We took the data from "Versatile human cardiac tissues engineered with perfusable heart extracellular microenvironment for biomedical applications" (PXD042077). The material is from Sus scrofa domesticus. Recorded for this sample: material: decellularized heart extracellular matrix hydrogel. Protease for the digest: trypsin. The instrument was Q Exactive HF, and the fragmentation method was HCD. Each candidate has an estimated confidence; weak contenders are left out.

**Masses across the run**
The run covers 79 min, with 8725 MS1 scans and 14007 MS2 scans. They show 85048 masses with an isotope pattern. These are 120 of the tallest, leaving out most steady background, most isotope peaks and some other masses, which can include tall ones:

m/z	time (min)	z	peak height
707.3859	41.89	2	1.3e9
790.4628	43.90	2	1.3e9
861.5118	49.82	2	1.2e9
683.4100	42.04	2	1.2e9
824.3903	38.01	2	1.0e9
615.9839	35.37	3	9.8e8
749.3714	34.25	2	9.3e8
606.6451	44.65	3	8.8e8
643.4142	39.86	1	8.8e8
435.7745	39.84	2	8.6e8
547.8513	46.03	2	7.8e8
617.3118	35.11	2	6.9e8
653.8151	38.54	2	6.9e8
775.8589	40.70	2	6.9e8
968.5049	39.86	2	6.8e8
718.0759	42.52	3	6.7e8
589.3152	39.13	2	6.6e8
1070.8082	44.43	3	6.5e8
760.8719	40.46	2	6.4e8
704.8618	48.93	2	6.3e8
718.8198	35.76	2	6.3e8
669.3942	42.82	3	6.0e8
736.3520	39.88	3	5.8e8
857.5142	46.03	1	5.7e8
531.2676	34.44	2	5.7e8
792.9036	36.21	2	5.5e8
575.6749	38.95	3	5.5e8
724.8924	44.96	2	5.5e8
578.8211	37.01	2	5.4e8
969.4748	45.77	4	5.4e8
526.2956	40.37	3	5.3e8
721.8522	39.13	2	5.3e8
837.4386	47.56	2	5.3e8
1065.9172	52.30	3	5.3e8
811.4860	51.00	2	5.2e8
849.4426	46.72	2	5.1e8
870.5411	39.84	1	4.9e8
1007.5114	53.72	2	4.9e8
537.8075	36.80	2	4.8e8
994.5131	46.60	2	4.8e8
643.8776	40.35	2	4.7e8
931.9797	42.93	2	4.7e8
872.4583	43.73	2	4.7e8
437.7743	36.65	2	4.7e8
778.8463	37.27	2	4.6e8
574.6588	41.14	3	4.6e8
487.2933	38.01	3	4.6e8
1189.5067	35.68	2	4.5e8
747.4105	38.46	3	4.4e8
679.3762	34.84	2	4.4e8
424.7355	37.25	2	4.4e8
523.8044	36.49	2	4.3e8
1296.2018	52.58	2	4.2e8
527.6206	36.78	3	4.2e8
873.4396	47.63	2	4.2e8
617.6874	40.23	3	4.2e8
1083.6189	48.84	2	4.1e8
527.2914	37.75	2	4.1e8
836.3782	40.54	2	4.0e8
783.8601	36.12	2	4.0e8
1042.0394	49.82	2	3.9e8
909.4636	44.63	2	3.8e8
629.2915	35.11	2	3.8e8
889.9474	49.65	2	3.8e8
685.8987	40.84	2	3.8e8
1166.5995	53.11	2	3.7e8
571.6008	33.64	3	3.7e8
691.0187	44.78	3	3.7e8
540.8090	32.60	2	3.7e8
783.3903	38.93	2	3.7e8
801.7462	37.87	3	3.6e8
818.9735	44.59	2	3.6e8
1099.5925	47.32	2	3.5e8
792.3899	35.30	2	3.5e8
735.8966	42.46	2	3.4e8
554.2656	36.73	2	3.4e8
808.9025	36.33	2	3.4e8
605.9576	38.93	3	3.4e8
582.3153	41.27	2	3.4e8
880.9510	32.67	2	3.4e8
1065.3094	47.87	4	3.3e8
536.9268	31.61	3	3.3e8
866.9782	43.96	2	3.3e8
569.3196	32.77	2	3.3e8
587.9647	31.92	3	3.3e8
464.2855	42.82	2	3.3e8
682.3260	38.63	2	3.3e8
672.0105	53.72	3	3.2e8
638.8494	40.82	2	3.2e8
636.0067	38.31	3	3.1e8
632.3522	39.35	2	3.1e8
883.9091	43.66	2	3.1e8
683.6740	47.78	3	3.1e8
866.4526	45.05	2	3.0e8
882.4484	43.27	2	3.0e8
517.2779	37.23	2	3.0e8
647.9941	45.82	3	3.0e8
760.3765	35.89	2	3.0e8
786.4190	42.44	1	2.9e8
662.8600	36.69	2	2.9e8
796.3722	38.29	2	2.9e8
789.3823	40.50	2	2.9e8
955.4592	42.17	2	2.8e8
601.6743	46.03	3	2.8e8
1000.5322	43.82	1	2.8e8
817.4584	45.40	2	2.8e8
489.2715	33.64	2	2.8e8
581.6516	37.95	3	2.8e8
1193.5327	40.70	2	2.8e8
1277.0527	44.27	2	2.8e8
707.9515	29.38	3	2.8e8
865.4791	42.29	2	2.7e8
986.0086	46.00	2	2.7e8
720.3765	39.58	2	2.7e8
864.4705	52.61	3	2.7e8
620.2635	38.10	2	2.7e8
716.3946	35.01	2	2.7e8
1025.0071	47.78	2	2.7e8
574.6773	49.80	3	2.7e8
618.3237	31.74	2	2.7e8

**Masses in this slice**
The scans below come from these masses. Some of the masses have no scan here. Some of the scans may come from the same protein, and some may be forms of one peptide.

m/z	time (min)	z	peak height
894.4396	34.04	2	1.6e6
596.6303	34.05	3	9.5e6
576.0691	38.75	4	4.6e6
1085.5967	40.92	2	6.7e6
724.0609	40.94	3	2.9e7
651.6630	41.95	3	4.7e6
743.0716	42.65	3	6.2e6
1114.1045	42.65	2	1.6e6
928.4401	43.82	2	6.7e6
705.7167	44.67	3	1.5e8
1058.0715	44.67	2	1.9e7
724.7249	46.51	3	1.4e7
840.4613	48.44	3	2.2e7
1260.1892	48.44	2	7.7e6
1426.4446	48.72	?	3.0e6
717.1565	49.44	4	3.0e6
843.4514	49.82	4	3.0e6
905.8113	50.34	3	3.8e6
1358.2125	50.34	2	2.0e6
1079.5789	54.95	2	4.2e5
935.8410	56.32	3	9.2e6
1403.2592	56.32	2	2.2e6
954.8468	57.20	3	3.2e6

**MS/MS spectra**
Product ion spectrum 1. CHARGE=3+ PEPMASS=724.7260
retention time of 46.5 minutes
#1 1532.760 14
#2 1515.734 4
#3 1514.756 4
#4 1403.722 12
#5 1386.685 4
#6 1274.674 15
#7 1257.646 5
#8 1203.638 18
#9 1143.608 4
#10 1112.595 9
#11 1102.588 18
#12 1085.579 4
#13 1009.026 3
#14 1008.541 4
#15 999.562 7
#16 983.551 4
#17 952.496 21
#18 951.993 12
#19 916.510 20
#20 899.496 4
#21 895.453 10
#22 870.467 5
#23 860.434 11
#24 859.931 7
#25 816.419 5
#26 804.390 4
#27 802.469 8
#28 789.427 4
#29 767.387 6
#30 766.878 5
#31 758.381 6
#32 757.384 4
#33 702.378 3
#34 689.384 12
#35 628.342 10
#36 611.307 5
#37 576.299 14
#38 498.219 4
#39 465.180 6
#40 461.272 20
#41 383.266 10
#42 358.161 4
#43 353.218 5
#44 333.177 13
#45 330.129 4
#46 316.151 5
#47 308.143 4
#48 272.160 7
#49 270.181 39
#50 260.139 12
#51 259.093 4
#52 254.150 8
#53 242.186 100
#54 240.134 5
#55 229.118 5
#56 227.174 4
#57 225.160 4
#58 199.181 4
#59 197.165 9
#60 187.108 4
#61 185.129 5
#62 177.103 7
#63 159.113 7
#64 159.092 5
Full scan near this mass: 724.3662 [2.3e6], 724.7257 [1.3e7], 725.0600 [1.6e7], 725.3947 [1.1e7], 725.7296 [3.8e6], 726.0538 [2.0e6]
Identified fragments: y3 +GEK 333.177 | y4 +K 461.272 | y5 +D 576.299 | y6 +L 689.384 | y7 +L 802.469 | y8 +N 916.510 | y9 +W 1102.588 | y10 +T 1203.638 | y11 +A 1274.674 | y12 +E 1403.722 | y13 +E 1532.760 | y13++ 766.878 | y14++ +V 816.419 | y15++ +S 859.931 | y16++ +A 895.453 | y17++ +L 951.993 | y18++ +L 1008.541 | b2 +[+57.0215]-VL 270.181 | b3 +L 383.266 | y3-NH3 316.151 | y11-NH3 1257.646 | y12-NH3 1386.685 | y13-H2O 1514.756 | y13-NH3 1515.734 | a2 242.186 | internal SV-CO 159.113 | internal LA 185.129 | internal SV 187.108 | internal LL-CO 199.181 | internal LL 227.174 | internal VE 229.118 | internal LAS-H2O 254.150 | internal EE 259.093 | internal LAS 272.160 | internal EEA 330.129 | internal VEE 358.161 | imm W 159.092 | y15++ M+1 860.434 | y17++ M+1 952.496
Call: [+57.0215]-VLLASVEEATWNLLDKGEK [0.70]
Protein: Catenin alpha-3 isoform X2 (A0A480P2K9), if the peptide is right

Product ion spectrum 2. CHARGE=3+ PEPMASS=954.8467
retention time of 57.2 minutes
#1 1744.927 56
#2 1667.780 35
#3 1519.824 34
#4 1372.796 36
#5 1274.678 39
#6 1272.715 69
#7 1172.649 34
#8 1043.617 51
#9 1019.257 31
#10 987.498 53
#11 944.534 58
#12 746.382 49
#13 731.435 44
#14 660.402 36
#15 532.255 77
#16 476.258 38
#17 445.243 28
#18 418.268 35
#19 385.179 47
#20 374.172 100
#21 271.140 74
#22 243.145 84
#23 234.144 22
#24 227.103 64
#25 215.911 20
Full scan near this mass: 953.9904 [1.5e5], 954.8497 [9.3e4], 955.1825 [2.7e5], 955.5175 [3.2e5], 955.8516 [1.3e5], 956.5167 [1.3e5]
Identified fragments: y2 +SK 234.144 | y4 +AL 418.268 | y6 +LE 660.402 | y7 +A 731.435 | y9 +NV 944.534 | y10 +V 1043.617 | y12 +TQ 1272.715 | y16 1744.927 | b2 +[+57.0215]-NV 271.140 | b3 +N 385.179 | b4 +F 532.255 | b6 +LT 746.382 | b9-H2O 987.498 | a2 243.145 | internal PE 227.103 | internal PEF 374.172
Call: [+57.0215]-NVNFLTSTAIPEFVTQVNVALEALSK [0.40]
Protein: Catenin alpha-3 isoform X2 (A0A480P2K9), if the peptide is right

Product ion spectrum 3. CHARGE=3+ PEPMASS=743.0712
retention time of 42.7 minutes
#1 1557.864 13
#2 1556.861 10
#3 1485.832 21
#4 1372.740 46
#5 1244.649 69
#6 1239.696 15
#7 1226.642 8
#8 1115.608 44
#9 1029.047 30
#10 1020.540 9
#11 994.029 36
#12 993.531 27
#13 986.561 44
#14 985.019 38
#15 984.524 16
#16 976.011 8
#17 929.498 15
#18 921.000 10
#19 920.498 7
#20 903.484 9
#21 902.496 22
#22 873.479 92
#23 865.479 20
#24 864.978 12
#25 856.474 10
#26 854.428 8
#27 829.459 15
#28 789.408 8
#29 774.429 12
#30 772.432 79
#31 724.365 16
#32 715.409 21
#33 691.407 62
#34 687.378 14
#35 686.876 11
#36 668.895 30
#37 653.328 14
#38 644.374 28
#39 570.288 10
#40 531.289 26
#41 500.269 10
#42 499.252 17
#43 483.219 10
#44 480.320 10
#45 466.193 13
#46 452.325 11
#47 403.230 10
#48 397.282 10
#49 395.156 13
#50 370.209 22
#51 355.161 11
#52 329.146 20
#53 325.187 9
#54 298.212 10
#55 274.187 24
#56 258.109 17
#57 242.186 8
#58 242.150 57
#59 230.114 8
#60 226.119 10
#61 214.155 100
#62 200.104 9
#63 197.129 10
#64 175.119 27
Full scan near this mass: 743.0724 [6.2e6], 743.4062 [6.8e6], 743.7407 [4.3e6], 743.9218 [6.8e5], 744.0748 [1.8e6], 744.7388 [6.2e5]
Identified fragments: y1 +R 175.119 | y2 +V 274.187 | y3 +E 403.230 | y4 +Q 531.289 | y5 +L 644.374 | y6 +A 715.409 | y7 +G 772.432 | y8 +T 873.479 | y9 +L 986.561 | y10 +E 1115.608 | y11 +E 1244.649 | y12 +K 1372.740 | y12++ 686.876 | y13 +L 1485.832 | y14 +A 1556.861 | y15++ +T 829.459 | y16++ +A 864.978 | y17++ +E 929.498 | y18++ +Q 993.531 | y19++ +A 1029.047 | b2 +[+57.0215]-IA 242.150 | b3 +Q 370.209 | b4 +E 499.252 | b5 +A 570.288 | y11-H2O 1226.642 | y17-H2O++ 920.498 | y18-H2O++ 984.524 | y18-NH3++ 985.019 | y19-NH3++ 1020.540 | b6-H2O 653.328 | b7-H2O 724.365 | a2 214.155 | internal AQ 200.104 | internal TGA 230.114 | internal LK 242.186 | internal QE 258.109 | internal AQE 329.146 | internal LKEE 500.269 | y12++ M+1 687.378 | y16++ M+1 865.479 | y17-H2O++ M+1 921.000 | y18++ M+1 994.029 | y14 M+1 1557.864
Call: [+57.0215]-IAQEATALKEELTGALQEVR [0.85]
Protein: Catenin alpha-3 isoform X2 (A0A480P2K9)

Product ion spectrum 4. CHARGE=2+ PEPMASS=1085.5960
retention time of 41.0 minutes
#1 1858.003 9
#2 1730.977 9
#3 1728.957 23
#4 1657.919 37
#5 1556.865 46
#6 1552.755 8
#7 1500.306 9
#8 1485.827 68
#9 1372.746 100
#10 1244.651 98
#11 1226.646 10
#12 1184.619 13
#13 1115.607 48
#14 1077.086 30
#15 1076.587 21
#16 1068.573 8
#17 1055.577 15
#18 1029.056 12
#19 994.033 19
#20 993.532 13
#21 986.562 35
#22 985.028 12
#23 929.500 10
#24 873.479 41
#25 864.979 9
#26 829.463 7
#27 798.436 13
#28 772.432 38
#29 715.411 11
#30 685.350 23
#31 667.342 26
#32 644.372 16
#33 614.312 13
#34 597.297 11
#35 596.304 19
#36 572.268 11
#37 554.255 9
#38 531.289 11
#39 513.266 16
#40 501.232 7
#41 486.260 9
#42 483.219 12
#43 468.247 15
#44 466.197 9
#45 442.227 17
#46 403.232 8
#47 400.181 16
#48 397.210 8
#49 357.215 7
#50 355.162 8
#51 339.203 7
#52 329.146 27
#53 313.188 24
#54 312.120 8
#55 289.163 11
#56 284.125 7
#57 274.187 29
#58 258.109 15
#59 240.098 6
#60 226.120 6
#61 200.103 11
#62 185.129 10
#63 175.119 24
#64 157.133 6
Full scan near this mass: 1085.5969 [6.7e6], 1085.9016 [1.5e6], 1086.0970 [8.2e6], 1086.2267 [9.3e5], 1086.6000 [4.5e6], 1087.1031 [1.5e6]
Relative to scan 3, this peptide measures about 57.01 Da lighter. Recurring here: that scan's y12, y13, y14, y15++, y16++, y17++, y18++ and y19++. Shifted by that mass: that scan's b3 to 313.188, b4 to 442.227, b5 to 513.266.
Identified fragments: y1 +R 175.119 | y2 +V 274.187 | y3 +E 403.232 | y4 +Q 531.289 | y5 +L 644.372 | y6 +A 715.411 | y7 +G 772.432 | y8 +T 873.479 | y9 +L 986.562 | y10 +E 1115.607 | y11 +E 1244.651 | y12 +K 1372.746 | y13 +L 1485.827 | y14 +A 1556.865 | y15 +T 1657.919 | y15++ 829.463 | y16 +A 1728.957 | y16++ 864.979 | y17 +E 1858.003 | y17++ 929.500 | y18++ +Q 993.532 | y19++ +A 1029.056 | b2 +IA 185.129 | b3 +Q 313.188 | b4 +E 442.227 | b5 +A 513.266 | b6 +T 614.312 | b7 +A 685.350 | b8 +L 798.436 | b10 +KE 1055.577 | b11 +E 1184.619 | y11-H2O 1226.646 | b6-H2O 596.304 | b7-H2O 667.342 | a2 157.133 | prec-H2O++ 1076.587 | prec-NH3++ 1077.086 | internal AQ 200.103 | internal QE-H2O 240.098 | internal QE 258.109 | internal AQE 329.146 | internal ATAL 357.215 | internal AQEA 400.181 | y18++ M+1 994.033
Call: IAQEATALKEELTGALQEVR [0.99]
Protein: Catenin alpha-3 isoform X2 (A0A480P2K9)

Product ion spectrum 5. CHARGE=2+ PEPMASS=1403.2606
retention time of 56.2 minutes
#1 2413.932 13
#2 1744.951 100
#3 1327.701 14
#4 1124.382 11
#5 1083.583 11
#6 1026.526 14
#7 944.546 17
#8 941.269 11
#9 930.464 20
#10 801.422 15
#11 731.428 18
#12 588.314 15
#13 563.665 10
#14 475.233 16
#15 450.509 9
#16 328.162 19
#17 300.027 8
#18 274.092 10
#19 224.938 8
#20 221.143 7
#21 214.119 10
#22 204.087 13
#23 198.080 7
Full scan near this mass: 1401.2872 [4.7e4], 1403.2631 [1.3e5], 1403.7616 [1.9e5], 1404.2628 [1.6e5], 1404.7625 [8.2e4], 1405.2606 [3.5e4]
Identified fragments: y7 731.428 | y9 +NV 944.546 | y16 1744.951 | b2 +NV 214.119 | b3 +N 328.162 | b4 +F 475.233 | b5 +L 588.314 | b9-H2O 930.464
Call: NVNFLTSTAIPEFVTQVNVALEALSK [0.90]
Protein: Catenin alpha-3 isoform X2 (A0A480P2K9)

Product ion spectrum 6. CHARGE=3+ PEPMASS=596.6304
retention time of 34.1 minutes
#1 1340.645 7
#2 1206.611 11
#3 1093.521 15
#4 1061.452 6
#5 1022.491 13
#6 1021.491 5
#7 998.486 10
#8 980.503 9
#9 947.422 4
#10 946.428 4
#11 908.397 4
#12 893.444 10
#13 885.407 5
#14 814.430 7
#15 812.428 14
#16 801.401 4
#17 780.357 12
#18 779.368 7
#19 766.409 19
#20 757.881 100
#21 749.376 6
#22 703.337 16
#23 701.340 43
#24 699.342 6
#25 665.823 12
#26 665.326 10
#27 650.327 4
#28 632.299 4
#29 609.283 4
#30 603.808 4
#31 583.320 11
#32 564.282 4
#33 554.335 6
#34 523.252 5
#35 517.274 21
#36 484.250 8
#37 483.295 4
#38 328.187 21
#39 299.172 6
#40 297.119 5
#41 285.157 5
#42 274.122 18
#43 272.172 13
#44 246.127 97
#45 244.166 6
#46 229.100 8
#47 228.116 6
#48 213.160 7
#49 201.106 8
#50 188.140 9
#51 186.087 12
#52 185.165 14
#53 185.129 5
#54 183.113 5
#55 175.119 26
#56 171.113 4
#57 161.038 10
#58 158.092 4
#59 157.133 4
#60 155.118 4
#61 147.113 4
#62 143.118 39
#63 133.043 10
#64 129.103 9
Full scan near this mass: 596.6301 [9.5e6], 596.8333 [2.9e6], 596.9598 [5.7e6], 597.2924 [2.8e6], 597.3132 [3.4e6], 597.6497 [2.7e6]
Identified fragments: y1 +R 175.119 | y4 +NLD 517.274 | y5 +D 632.299 | y6 +A 703.337 | y8 +QD 946.428 | y9 +D 1061.452 | y10++ +R 609.283 | y11++ +L 665.823 | y12++ +A 701.340 | y13++ +I 757.881 | y14++ +I 814.430 | b2 +C[+57.0215]I 274.122 | y1-NH3 158.092 | y13-NH3++ 749.376 | a1 133.043 | a2 246.127 | internal IA-CO 157.133 | internal IA 185.129
Call: C[+57.0215]IIALRDQDADNLDR [0.99]
Protein: Catenin alpha-3 isoform X2 (A0A480P2K9)
Probable second peptide in the scan: VIDVPDAPAAPK (2+), giving y1 147.113 | b2 213.160 | y2 244.166 | b3 328.187 | y5 483.295 | y8 766.409 | y10 980.503

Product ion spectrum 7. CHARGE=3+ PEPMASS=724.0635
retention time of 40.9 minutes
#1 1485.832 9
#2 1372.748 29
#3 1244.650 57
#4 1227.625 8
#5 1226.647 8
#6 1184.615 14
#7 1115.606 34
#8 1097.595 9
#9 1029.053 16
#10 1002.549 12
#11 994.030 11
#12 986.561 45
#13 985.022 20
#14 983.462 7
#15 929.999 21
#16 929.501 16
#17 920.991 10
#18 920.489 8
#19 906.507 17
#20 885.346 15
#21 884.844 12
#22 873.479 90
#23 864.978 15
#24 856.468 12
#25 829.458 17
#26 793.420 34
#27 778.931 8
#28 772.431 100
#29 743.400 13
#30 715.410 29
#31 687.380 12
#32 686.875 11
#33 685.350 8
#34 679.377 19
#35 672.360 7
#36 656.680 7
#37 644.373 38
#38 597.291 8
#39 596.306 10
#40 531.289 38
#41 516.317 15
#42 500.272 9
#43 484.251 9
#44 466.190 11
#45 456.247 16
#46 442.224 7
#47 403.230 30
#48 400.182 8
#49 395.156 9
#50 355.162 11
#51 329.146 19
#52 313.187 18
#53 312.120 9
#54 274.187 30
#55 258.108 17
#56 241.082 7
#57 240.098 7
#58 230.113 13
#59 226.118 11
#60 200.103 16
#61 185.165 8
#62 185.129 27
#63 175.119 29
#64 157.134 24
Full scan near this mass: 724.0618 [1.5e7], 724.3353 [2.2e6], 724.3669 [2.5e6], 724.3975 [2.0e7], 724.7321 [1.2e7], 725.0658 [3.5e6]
The same neutral mass as scan 4, at another charge and at about the same time. The peaks in common include that scan's y10, y11, y12, y13, y15++, y16++, y17++ and y19++.
Identified fragments: y1 +R 175.119 | y2 +V 274.187 | y3 +E 403.230 | y4 +Q 531.289 | y5 +L 644.373 | y6 +A 715.410 | y7 +G 772.431 | y8 +T 873.479 | y9 +L 986.561 | y10 +E 1115.606 | y11 +E 1244.650 | y12 +K 1372.748 | y12++ 686.875 | y13 +L 1485.832 | y14++ +A 778.931 | y15++ +T 829.458 | y16++ +A 864.978 | y17++ +E 929.501 | y19++ +AQ 1029.053 | b2 +IA 185.129 | b3 +Q 313.187 | b7 685.350 | b11 1184.615 | y10-H2O 1097.595 | y11-H2O 1226.647 | y11-NH3 1227.625 | y17-H2O++ 920.489 | y17-NH3++ 920.991 | y18-NH3++ 985.022 | b6-H2O 596.306 | b6-NH3 597.291 | a2 157.134 | internal AQ 200.103 | internal TGA 230.113 | internal QE-H2O 240.098 | internal QE 258.108 | internal AQE 329.146 | internal AQEA 400.182 | internal LKEE 500.272 | y12++ M+1 687.380 | y17++ M+1 929.999
Call: IAQEATALKEELTGALQEVR [0.99]
Protein: Catenin alpha-3 isoform X2 (A0A480P2K9)

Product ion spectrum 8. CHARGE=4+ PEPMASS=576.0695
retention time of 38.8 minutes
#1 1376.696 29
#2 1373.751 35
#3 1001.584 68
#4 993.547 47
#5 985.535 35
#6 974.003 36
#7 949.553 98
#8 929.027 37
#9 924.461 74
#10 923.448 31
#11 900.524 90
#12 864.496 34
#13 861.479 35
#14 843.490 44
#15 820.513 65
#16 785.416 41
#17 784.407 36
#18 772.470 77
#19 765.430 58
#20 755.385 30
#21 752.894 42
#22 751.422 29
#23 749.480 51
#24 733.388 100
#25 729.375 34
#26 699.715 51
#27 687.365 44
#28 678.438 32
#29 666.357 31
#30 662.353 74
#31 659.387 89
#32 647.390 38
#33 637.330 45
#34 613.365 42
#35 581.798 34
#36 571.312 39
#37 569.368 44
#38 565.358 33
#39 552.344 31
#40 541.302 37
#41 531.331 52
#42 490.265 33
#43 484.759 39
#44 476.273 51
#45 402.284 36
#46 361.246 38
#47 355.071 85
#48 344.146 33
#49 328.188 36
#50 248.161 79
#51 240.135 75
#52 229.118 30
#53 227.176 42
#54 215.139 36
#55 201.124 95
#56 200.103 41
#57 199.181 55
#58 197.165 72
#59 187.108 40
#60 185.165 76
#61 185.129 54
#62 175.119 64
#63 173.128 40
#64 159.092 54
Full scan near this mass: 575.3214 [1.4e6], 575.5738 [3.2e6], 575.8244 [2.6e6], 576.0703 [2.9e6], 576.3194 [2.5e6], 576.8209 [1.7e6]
Identified fragments: y3 +VRK 402.284 | y4 +E 531.331 | y5 +Q 659.387 | y6 +L 772.470 | y7 +A 843.490 | y8 +G 900.524 | y9 +T 1001.584 | y17++ 929.027 | y18++ +E 993.547 | b2 +IA 185.129 | b15-H2O++ 755.385 | prec-NH3++++ 571.312
Call: IAQ[+0.9840]EATALKEELTGALQEVRK isolated at M+2 [0.85]; IAQEATALKEELTGALQEVRK isolated at M+3 [0.05]
Either deamidation, or the instrument picked a heavier isotope.
Protein: Catenin alpha-3 isoform X2 (A0A480P2K9)

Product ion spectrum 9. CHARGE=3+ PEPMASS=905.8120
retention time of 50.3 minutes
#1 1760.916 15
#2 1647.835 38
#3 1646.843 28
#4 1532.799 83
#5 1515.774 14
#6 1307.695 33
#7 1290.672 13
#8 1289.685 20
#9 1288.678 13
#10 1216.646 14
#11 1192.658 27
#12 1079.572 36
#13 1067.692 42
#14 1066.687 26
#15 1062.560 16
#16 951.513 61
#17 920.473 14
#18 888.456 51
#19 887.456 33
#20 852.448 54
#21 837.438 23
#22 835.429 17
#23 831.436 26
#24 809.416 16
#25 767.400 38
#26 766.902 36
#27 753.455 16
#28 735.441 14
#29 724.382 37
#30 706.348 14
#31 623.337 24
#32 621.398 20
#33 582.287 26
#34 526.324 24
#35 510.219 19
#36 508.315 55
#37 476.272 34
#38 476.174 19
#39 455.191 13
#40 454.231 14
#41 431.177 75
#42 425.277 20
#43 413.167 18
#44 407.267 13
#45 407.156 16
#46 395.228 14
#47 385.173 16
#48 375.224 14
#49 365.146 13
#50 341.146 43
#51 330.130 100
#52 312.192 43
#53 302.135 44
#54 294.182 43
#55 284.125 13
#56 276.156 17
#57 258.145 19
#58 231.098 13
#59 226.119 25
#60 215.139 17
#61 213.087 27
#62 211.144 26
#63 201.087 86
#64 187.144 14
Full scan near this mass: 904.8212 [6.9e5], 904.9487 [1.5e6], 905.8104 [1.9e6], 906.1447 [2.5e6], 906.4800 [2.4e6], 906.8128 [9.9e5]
Identified fragments: y2 +EK 276.156 | y3 +V 375.224 | y4 +T 476.272 | y5 +F 623.337 | y6 +T 724.382 | y7 +Q 852.448 | y8 +V 951.513 | y9 +Q 1079.572 | y10 +L 1192.658 | y11 +D 1307.695 | y13 +PQ 1532.799 | y13++ 766.902 | y14 +N 1646.843 | b2 +[+42.0106]-SA 201.087 | b3 +E 330.130 | b4 +T 431.177 | y2-H2O 258.145 | y11-H2O 1289.685 | y13-NH3 1515.774 | b4-H2O 413.167 | b5-H2O 510.219 | b8-H2O 837.438 | a3 302.135 | internal IT-CO 187.144 | internal PI 211.144 | internal ET-H2O 213.087 | internal IT 215.139 | internal PQ 226.119 | internal ET 231.098 | internal TPI-H2O 294.182 | internal TPI 312.192 | internal PQD 341.146 | internal PITL 425.277 | internal PQDL 454.231 | internal NPQD 455.191 | internal PITLT 526.324 | internal PQDLQ 582.287 | y13++ M+1 767.400 | y14 M+1 1647.835
Call: [+42.0106]-SAETPITLTINPQDLQVQTFTVEK [0.99]
Protein: Catenin alpha-3 isoform X2 (A0A480P2K9)

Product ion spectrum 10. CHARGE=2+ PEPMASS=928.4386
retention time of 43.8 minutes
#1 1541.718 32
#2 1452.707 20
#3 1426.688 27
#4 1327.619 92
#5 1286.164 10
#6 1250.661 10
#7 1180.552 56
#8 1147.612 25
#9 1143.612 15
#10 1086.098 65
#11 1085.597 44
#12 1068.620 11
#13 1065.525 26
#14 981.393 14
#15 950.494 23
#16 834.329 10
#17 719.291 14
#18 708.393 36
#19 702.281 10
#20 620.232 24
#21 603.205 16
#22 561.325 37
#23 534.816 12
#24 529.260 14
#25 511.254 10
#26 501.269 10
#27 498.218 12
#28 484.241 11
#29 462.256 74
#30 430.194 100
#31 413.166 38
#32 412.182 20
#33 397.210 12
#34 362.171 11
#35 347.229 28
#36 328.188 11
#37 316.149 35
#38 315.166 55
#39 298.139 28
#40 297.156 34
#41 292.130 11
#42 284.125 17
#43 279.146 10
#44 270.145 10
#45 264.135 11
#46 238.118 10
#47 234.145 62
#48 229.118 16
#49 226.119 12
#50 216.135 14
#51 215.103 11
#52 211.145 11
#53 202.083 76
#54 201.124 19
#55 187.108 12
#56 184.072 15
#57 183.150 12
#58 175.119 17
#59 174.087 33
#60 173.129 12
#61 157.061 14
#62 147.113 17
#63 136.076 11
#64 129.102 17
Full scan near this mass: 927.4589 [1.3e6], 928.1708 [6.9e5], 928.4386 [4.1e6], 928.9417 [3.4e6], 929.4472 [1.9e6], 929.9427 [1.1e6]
Identified fragments: y1 +K 147.113 | y2 +S 234.145 | y3 +I 347.229 | y4 +D 462.256 | y5 +V 561.325 | y6 +F 708.393 | y8 +NQ 950.494 | y9 +D 1065.525 | y10 +D 1180.552 | y11 +F 1327.619 | y12 +V 1426.688 | y13 +D 1541.718 | b2 +NS 202.083 | b3 +L 315.166 | b4 +D 430.194 | b5 +V 529.260 | y1-H2O 129.102 | y2-H2O 216.135 | b2-H2O 184.072 | b3-H2O 297.156 | b3-NH3 298.139 | b4-H2O 412.182 | b4-NH3 413.166 | b5-H2O 511.254 | a2 174.087 | a5 501.269 | internal SL-CO 173.129 | internal DV-CO 187.108 | internal SL 201.124 | internal DV 215.103 | internal LD 229.118 | internal SLD 316.149 | internal LDV 328.188 | internal DVF 362.171
Call: NSLDVFDDNQFVDISK [0.99]
Protein: Catenin alpha-3 isoform X2 (A0A480P2K9)

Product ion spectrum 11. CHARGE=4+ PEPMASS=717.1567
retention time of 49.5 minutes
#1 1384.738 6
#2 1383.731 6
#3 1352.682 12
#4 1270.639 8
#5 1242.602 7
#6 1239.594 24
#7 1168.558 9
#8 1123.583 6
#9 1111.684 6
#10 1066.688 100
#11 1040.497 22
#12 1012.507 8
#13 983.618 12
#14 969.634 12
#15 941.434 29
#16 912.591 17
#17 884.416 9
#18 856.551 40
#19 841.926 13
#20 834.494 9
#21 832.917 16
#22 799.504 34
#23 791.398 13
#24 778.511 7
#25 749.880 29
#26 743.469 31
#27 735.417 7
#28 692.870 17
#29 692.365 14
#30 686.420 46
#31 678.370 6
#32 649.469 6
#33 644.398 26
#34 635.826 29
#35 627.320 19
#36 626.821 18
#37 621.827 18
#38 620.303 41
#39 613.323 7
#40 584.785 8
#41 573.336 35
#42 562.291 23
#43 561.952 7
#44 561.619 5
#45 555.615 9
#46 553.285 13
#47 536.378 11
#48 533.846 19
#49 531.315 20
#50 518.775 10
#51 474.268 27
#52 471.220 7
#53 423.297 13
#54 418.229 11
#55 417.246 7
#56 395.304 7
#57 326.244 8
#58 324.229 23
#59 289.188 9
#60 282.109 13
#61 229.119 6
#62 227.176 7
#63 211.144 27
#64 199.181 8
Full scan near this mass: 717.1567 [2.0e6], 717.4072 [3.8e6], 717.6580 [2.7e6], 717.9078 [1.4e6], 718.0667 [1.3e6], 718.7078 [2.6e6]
Identified fragments: y3 +AAK 289.188 | y4 +E 418.229 | y5 +I 531.315 | y6 +L 644.398 | y7 +V 743.469 | y8 +L 856.551 | y9 +L 969.634 | y10 +P 1066.688 | y10++ 533.846 | b6 735.417 | b7 +V 834.494 | b9++ +SD 518.775 | b10 +S 1123.583 | b10++ 562.291 | b11 +F 1270.639 | b11++ 635.826 | b12 +L 1383.731 | b12++ 692.365 | b13++ +D 749.880 | b10-H2O++ 553.285 | b11-H2O++ 626.821 | b14-H2O++ 791.398 | b15-H2O++ 841.926 | internal II-CO 199.181 | internal PL 211.144 | internal II 227.176 | internal ID 229.119 | internal PLL 324.229 | internal LLV 326.244 | internal VPLL 423.297 | internal PLLVL 536.378 | internal PLLVLI 649.469 | b11-H2O++ M+1 627.320 | b12++ M+1 692.870 | b12 M+1 1384.738
Call: KAIIDH[+57.0215]VSDSFLDTTVPLLVLIEAAK [0.30]; [+57.0215]-KAIIDHVSDSFLDTTVPLLVLIEAAK [0.30]
Same sequence; the site is what is uncertain.
Protein: Catenin alpha-3 isoform X2 (A0A480P2K9), if the peptide is right

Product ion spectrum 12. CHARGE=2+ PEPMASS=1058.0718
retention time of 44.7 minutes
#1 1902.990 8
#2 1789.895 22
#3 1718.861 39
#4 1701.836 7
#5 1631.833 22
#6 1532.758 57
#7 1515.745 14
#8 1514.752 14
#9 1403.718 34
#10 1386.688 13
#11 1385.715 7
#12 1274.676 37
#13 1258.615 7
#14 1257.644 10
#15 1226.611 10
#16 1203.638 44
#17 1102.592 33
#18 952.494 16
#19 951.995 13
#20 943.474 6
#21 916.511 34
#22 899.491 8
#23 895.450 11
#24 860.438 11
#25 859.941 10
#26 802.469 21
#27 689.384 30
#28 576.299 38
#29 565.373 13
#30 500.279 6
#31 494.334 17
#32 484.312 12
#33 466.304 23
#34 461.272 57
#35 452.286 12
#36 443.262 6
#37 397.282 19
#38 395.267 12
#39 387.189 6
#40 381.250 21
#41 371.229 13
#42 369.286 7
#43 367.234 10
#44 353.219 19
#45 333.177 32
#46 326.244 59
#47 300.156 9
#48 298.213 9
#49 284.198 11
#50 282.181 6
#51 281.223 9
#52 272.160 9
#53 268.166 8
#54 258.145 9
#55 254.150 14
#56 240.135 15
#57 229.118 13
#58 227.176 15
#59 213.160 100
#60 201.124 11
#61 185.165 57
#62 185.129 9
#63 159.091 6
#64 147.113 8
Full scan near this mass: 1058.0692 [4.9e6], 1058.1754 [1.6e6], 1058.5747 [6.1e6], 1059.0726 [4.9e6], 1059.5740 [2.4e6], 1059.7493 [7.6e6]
Identified fragments: y1 +K 147.113 | y3 +GE 333.177 | y4 +K 461.272 | y5 +D 576.299 | y6 +L 689.384 | y7 +L 802.469 | y8 +N 916.511 | y9 +W 1102.592 | y10 +T 1203.638 | y11 +A 1274.676 | y12 +E 1403.718 | y13 +E 1532.758 | y14 +V 1631.833 | y15 +S 1718.861 | y15++ 859.941 | y16 +A 1789.895 | y16++ 895.450 | y17 +L 1902.990 | y17++ 951.995 | b2 +VL 213.160 | b3 +L 326.244 | b4 +A 397.282 | b5 +S 484.312 | y2-H2O 258.145 | y4-H2O 443.262 | y8-NH3 899.491 | y11-NH3 1257.644 | y12-H2O 1385.715 | y12-NH3 1386.688 | y13-H2O 1514.752 | y13-NH3 1515.745 | y15-NH3 1701.836 | y17-NH3++ 943.474 | b5-H2O 466.304 | b6-H2O 565.373 | a2 185.165 | a4 369.286 | internal LA 185.129 | internal VE-CO 201.124 | internal LL 227.176 | internal VE 229.118 | internal LAS-H2O 254.150 | internal LAS 272.160 | internal LLA 298.213 | internal LASV 371.229 | internal ASVE 387.189 | imm W 159.091 | y15++ M+1 860.438 | y17++ M+1 952.494
Call: VLLASVEEATWNLLDKGEK [0.99]
Protein: Catenin alpha-3 isoform X2 (A0A480P2K9)

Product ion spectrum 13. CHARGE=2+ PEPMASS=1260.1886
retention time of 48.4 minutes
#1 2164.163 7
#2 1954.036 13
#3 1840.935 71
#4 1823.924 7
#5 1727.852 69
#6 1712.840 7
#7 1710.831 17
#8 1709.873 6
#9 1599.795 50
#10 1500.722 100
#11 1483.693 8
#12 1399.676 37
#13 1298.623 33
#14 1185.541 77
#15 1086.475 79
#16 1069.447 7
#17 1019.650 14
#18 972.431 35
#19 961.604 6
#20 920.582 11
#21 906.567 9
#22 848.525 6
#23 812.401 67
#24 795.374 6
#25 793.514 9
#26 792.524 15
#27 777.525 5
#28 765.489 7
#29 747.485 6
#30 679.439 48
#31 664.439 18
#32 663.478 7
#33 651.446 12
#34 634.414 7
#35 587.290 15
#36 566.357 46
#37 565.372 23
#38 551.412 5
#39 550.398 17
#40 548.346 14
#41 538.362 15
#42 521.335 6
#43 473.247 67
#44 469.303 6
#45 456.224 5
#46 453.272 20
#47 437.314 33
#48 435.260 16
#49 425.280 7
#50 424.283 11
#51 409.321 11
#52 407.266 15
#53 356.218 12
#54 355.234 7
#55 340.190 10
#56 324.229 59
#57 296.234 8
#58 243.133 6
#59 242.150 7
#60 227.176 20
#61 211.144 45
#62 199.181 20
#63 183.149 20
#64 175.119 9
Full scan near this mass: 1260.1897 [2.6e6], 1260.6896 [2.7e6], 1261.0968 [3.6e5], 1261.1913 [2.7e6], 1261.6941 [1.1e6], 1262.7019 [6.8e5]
Identified fragments: y1 +R 175.119 | y4 +PSN 473.247 | y5 +N 587.290 | y7 +PQ 812.401 | y8 +C[+57.0215] 972.431 | y9 +N 1086.475 | y10 +V 1185.541 | y11 +L 1298.623 | y12 +T 1399.676 | y13 +T 1500.722 | y14 +V 1599.795 | y15 +Q 1727.852 | y16 +I 1840.935 | y19 +PLI 2164.163 | b2 +LL 227.176 | b3 +E 356.218 | b4 +P 453.272 | b5 +L 566.357 | b6 +I 679.439 | b7 +I 792.524 | b8 +Q 920.582 | b9 +V 1019.650 | y4-NH3 456.224 | y7-NH3 795.374 | y9-NH3 1069.447 | y13-NH3 1483.693 | y15-NH3 1710.831 | y16-NH3 1823.924 | b4-H2O 435.260 | b5-H2O 548.346 | a2 199.181 | a5 538.362 | a6 651.446 | internal PL-CO 183.149 | internal PL 211.144 | internal IQ 242.150 | internal LE 243.133 | internal PLI 324.229 | internal IIQ 355.234 | internal PLII 437.314 | internal PLIIQ 565.372 | internal PLIIQV 664.439
Call: LLEPLIIQVTTLVNC[+57.0215]PQNPSNR [0.99]
Protein: Catenin alpha-3 isoform X2 (A0A480P2K9)

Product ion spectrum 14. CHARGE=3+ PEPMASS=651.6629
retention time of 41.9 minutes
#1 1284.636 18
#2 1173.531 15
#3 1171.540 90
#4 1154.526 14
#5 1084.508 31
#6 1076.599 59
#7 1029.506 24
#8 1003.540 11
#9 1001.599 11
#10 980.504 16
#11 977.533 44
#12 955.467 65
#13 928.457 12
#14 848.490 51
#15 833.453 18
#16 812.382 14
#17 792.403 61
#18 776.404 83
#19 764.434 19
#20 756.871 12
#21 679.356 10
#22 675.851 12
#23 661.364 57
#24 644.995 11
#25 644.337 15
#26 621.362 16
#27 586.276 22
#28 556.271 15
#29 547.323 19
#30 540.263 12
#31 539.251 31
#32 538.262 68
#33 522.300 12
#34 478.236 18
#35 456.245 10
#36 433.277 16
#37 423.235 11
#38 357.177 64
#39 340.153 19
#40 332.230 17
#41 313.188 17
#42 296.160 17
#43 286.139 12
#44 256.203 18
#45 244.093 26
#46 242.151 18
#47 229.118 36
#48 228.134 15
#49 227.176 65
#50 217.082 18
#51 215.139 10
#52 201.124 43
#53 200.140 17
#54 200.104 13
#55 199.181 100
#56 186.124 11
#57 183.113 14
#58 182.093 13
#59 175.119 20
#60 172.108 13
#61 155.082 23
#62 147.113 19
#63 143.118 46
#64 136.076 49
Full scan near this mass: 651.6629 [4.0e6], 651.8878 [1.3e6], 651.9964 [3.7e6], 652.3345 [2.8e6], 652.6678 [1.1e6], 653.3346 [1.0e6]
Identified fragments: y1 +K 147.113 | y3 +GK 332.230 | y4 +T 433.277 | y5 +N 547.323 | y6 +N 661.364 | y7 +M 792.403 | y8 +Y 955.467 | y8++ 478.236 | y9 +E 1084.508 | y10 +S 1171.540 | y10++ 586.276 | y11 +L 1284.636 | y13++ +DL 756.871 | b2 +QA 200.104 | b3 +L 313.188 | b5 +QD 556.271 | y6-NH3 644.337 | y10-NH3 1154.526 | y14-NH3++ 812.382 | b2-H2O 182.093 | b3-NH3 296.160 | b4-H2O 423.235 | b5-H2O 538.262 | b5-NH3 539.251 | b7-H2O 764.434 | b9-H2O 980.504 | a2 172.108 | internal LS-H2O 183.113 | internal GK 186.124 | internal LS 201.124 | internal SE 217.082 | internal DL 229.118 | internal LQ 242.151 | internal QD 244.093 | internal LQD 357.177 | imm Y 136.076
Call: QALQDLLSEYMNNTGKK [0.99]
Protein: Catenin alpha-3 isoform X2 (A0A480P2K9)
Probable second peptide in the scan: LIVEGAVVEFVK (2+), giving b2 227.176 | y5 621.362 | y8 848.490 | y9 977.533 | y10 1076.599

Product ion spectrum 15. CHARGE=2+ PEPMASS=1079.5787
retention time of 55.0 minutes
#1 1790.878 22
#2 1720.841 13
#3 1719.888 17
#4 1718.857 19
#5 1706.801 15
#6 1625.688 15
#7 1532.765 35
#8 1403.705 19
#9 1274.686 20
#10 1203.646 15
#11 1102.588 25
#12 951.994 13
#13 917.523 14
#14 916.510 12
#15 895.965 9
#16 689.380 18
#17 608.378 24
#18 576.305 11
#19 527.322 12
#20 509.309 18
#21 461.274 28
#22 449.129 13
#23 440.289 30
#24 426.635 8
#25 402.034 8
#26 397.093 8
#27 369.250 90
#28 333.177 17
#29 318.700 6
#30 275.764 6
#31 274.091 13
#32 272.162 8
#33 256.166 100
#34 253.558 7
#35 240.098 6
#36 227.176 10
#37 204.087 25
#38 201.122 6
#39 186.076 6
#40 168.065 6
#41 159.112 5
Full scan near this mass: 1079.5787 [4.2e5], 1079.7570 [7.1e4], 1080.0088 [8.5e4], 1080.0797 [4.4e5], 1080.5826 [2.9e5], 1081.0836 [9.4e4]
Against scan 12, this peptide measures about 43.01 Da heavier. The peaks in common include that scan's y8, y9, y10, y11, y12, y13, y15 and y17++. Shifted by that mass: scan 12's b3 to 369.250, b4 to 440.289, b5 to 527.322.
Identified fragments: y3 +GEK 333.177 | y4 +K 461.274 | y5 +D 576.305 | y6 +L 689.380 | y8 +NL 916.510 | y9 +W 1102.588 | y10 +T 1203.646 | y11 +A 1274.686 | y12 +E 1403.705 | y13 +E 1532.765 | y15 +SV 1718.857 | y17++ +LA 951.994 | b2 +[+43.0058]-VL 256.166 | b3 +L 369.250 | b4 +A 440.289 | b5 +S 527.322 | b5-H2O 509.309 | b6-H2O 608.378 | internal LL 227.176 | internal LAS 272.162
Call: [+43.0058]-VLLASVEEATWNLLDKGEK [0.85]
Protein: Catenin alpha-3 isoform X2 (A0A480P2K9)

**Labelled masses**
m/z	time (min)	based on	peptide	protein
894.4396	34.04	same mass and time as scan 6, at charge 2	C[+57.0215]IIALRDQDADNLDR	Catenin alpha-3 isoform X2 (A0A480P2K9)
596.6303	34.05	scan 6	C[+57.0215]IIALRDQDADNLDR	Catenin alpha-3 isoform X2 (A0A480P2K9)
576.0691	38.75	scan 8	IAQ[+0.9840]EATALKEELTGALQEVRK isolated at M+2	Catenin alpha-3 isoform X2 (A0A480P2K9)
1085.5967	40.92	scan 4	IAQEATALKEELTGALQEVR	Catenin alpha-3 isoform X2 (A0A480P2K9)
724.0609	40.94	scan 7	IAQEATALKEELTGALQEVR	Catenin alpha-3 isoform X2 (A0A480P2K9)
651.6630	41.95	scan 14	QALQDLLSEYMNNTGKK	Catenin alpha-3 isoform X2 (A0A480P2K9)
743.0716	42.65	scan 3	[+57.0215]-IAQEATALKEELTGALQEVR	Catenin alpha-3 isoform X2 (A0A480P2K9)
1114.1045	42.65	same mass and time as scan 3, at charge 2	[+57.0215]-IAQEATALKEELTGALQEVR	Catenin alpha-3 isoform X2 (A0A480P2K9)
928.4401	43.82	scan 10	NSLDVFDDNQFVDISK	Catenin alpha-3 isoform X2 (A0A480P2K9)
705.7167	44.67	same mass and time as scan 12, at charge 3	VLLASVEEATWNLLDKGEK	Catenin alpha-3 isoform X2 (A0A480P2K9)
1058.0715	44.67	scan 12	VLLASVEEATWNLLDKGEK	Catenin alpha-3 isoform X2 (A0A480P2K9)
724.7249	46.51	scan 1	[+57.0215]-VLLASVEEATWNLLDKGEK (uncertain)	Catenin alpha-3 isoform X2 (A0A480P2K9), if the peptide is right
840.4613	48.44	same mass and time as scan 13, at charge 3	LLEPLIIQVTTLVNC[+57.0215]PQNPSNR	Catenin alpha-3 isoform X2 (A0A480P2K9)
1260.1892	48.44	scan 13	LLEPLIIQVTTLVNC[+57.0215]PQNPSNR	Catenin alpha-3 isoform X2 (A0A480P2K9)
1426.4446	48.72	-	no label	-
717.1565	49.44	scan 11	KAIIDH[+57.0215]VSDSFLDTTVPLLVLIEAAK (only a guess)	Catenin alpha-3 isoform X2 (A0A480P2K9), if the peptide is right
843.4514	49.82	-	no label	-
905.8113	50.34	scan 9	[+42.0106]-SAETPITLTINPQDLQVQTFTVEK	Catenin alpha-3 isoform X2 (A0A480P2K9)
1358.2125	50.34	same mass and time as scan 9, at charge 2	[+42.0106]-SAETPITLTINPQDLQVQTFTVEK	Catenin alpha-3 isoform X2 (A0A480P2K9)
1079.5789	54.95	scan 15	[+43.0058]-VLLASVEEATWNLLDKGEK	Catenin alpha-3 isoform X2 (A0A480P2K9)
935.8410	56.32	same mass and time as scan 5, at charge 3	NVNFLTSTAIPEFVTQVNVALEALSK	Catenin alpha-3 isoform X2 (A0A480P2K9)
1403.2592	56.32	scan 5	NVNFLTSTAIPEFVTQVNVALEALSK	Catenin alpha-3 isoform X2 (A0A480P2K9)
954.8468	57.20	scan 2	[+57.0215]-NVNFLTSTAIPEFVTQVNVALEALSK (only a guess)	Catenin alpha-3 isoform X2 (A0A480P2K9), if the peptide is right

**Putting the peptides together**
- Scans 3, 4, 5, 6, 7, 8, 9, 10, 12, 13, 14 and 15: 9 peptides of Catenin alpha-3 isoform X2 (A0A480P2K9). These scans cover residues 13-58, 68-107, 348-364, 532-546 and 581-622 of its 906 residues. Scans 1, 2 and 11 may belong here too.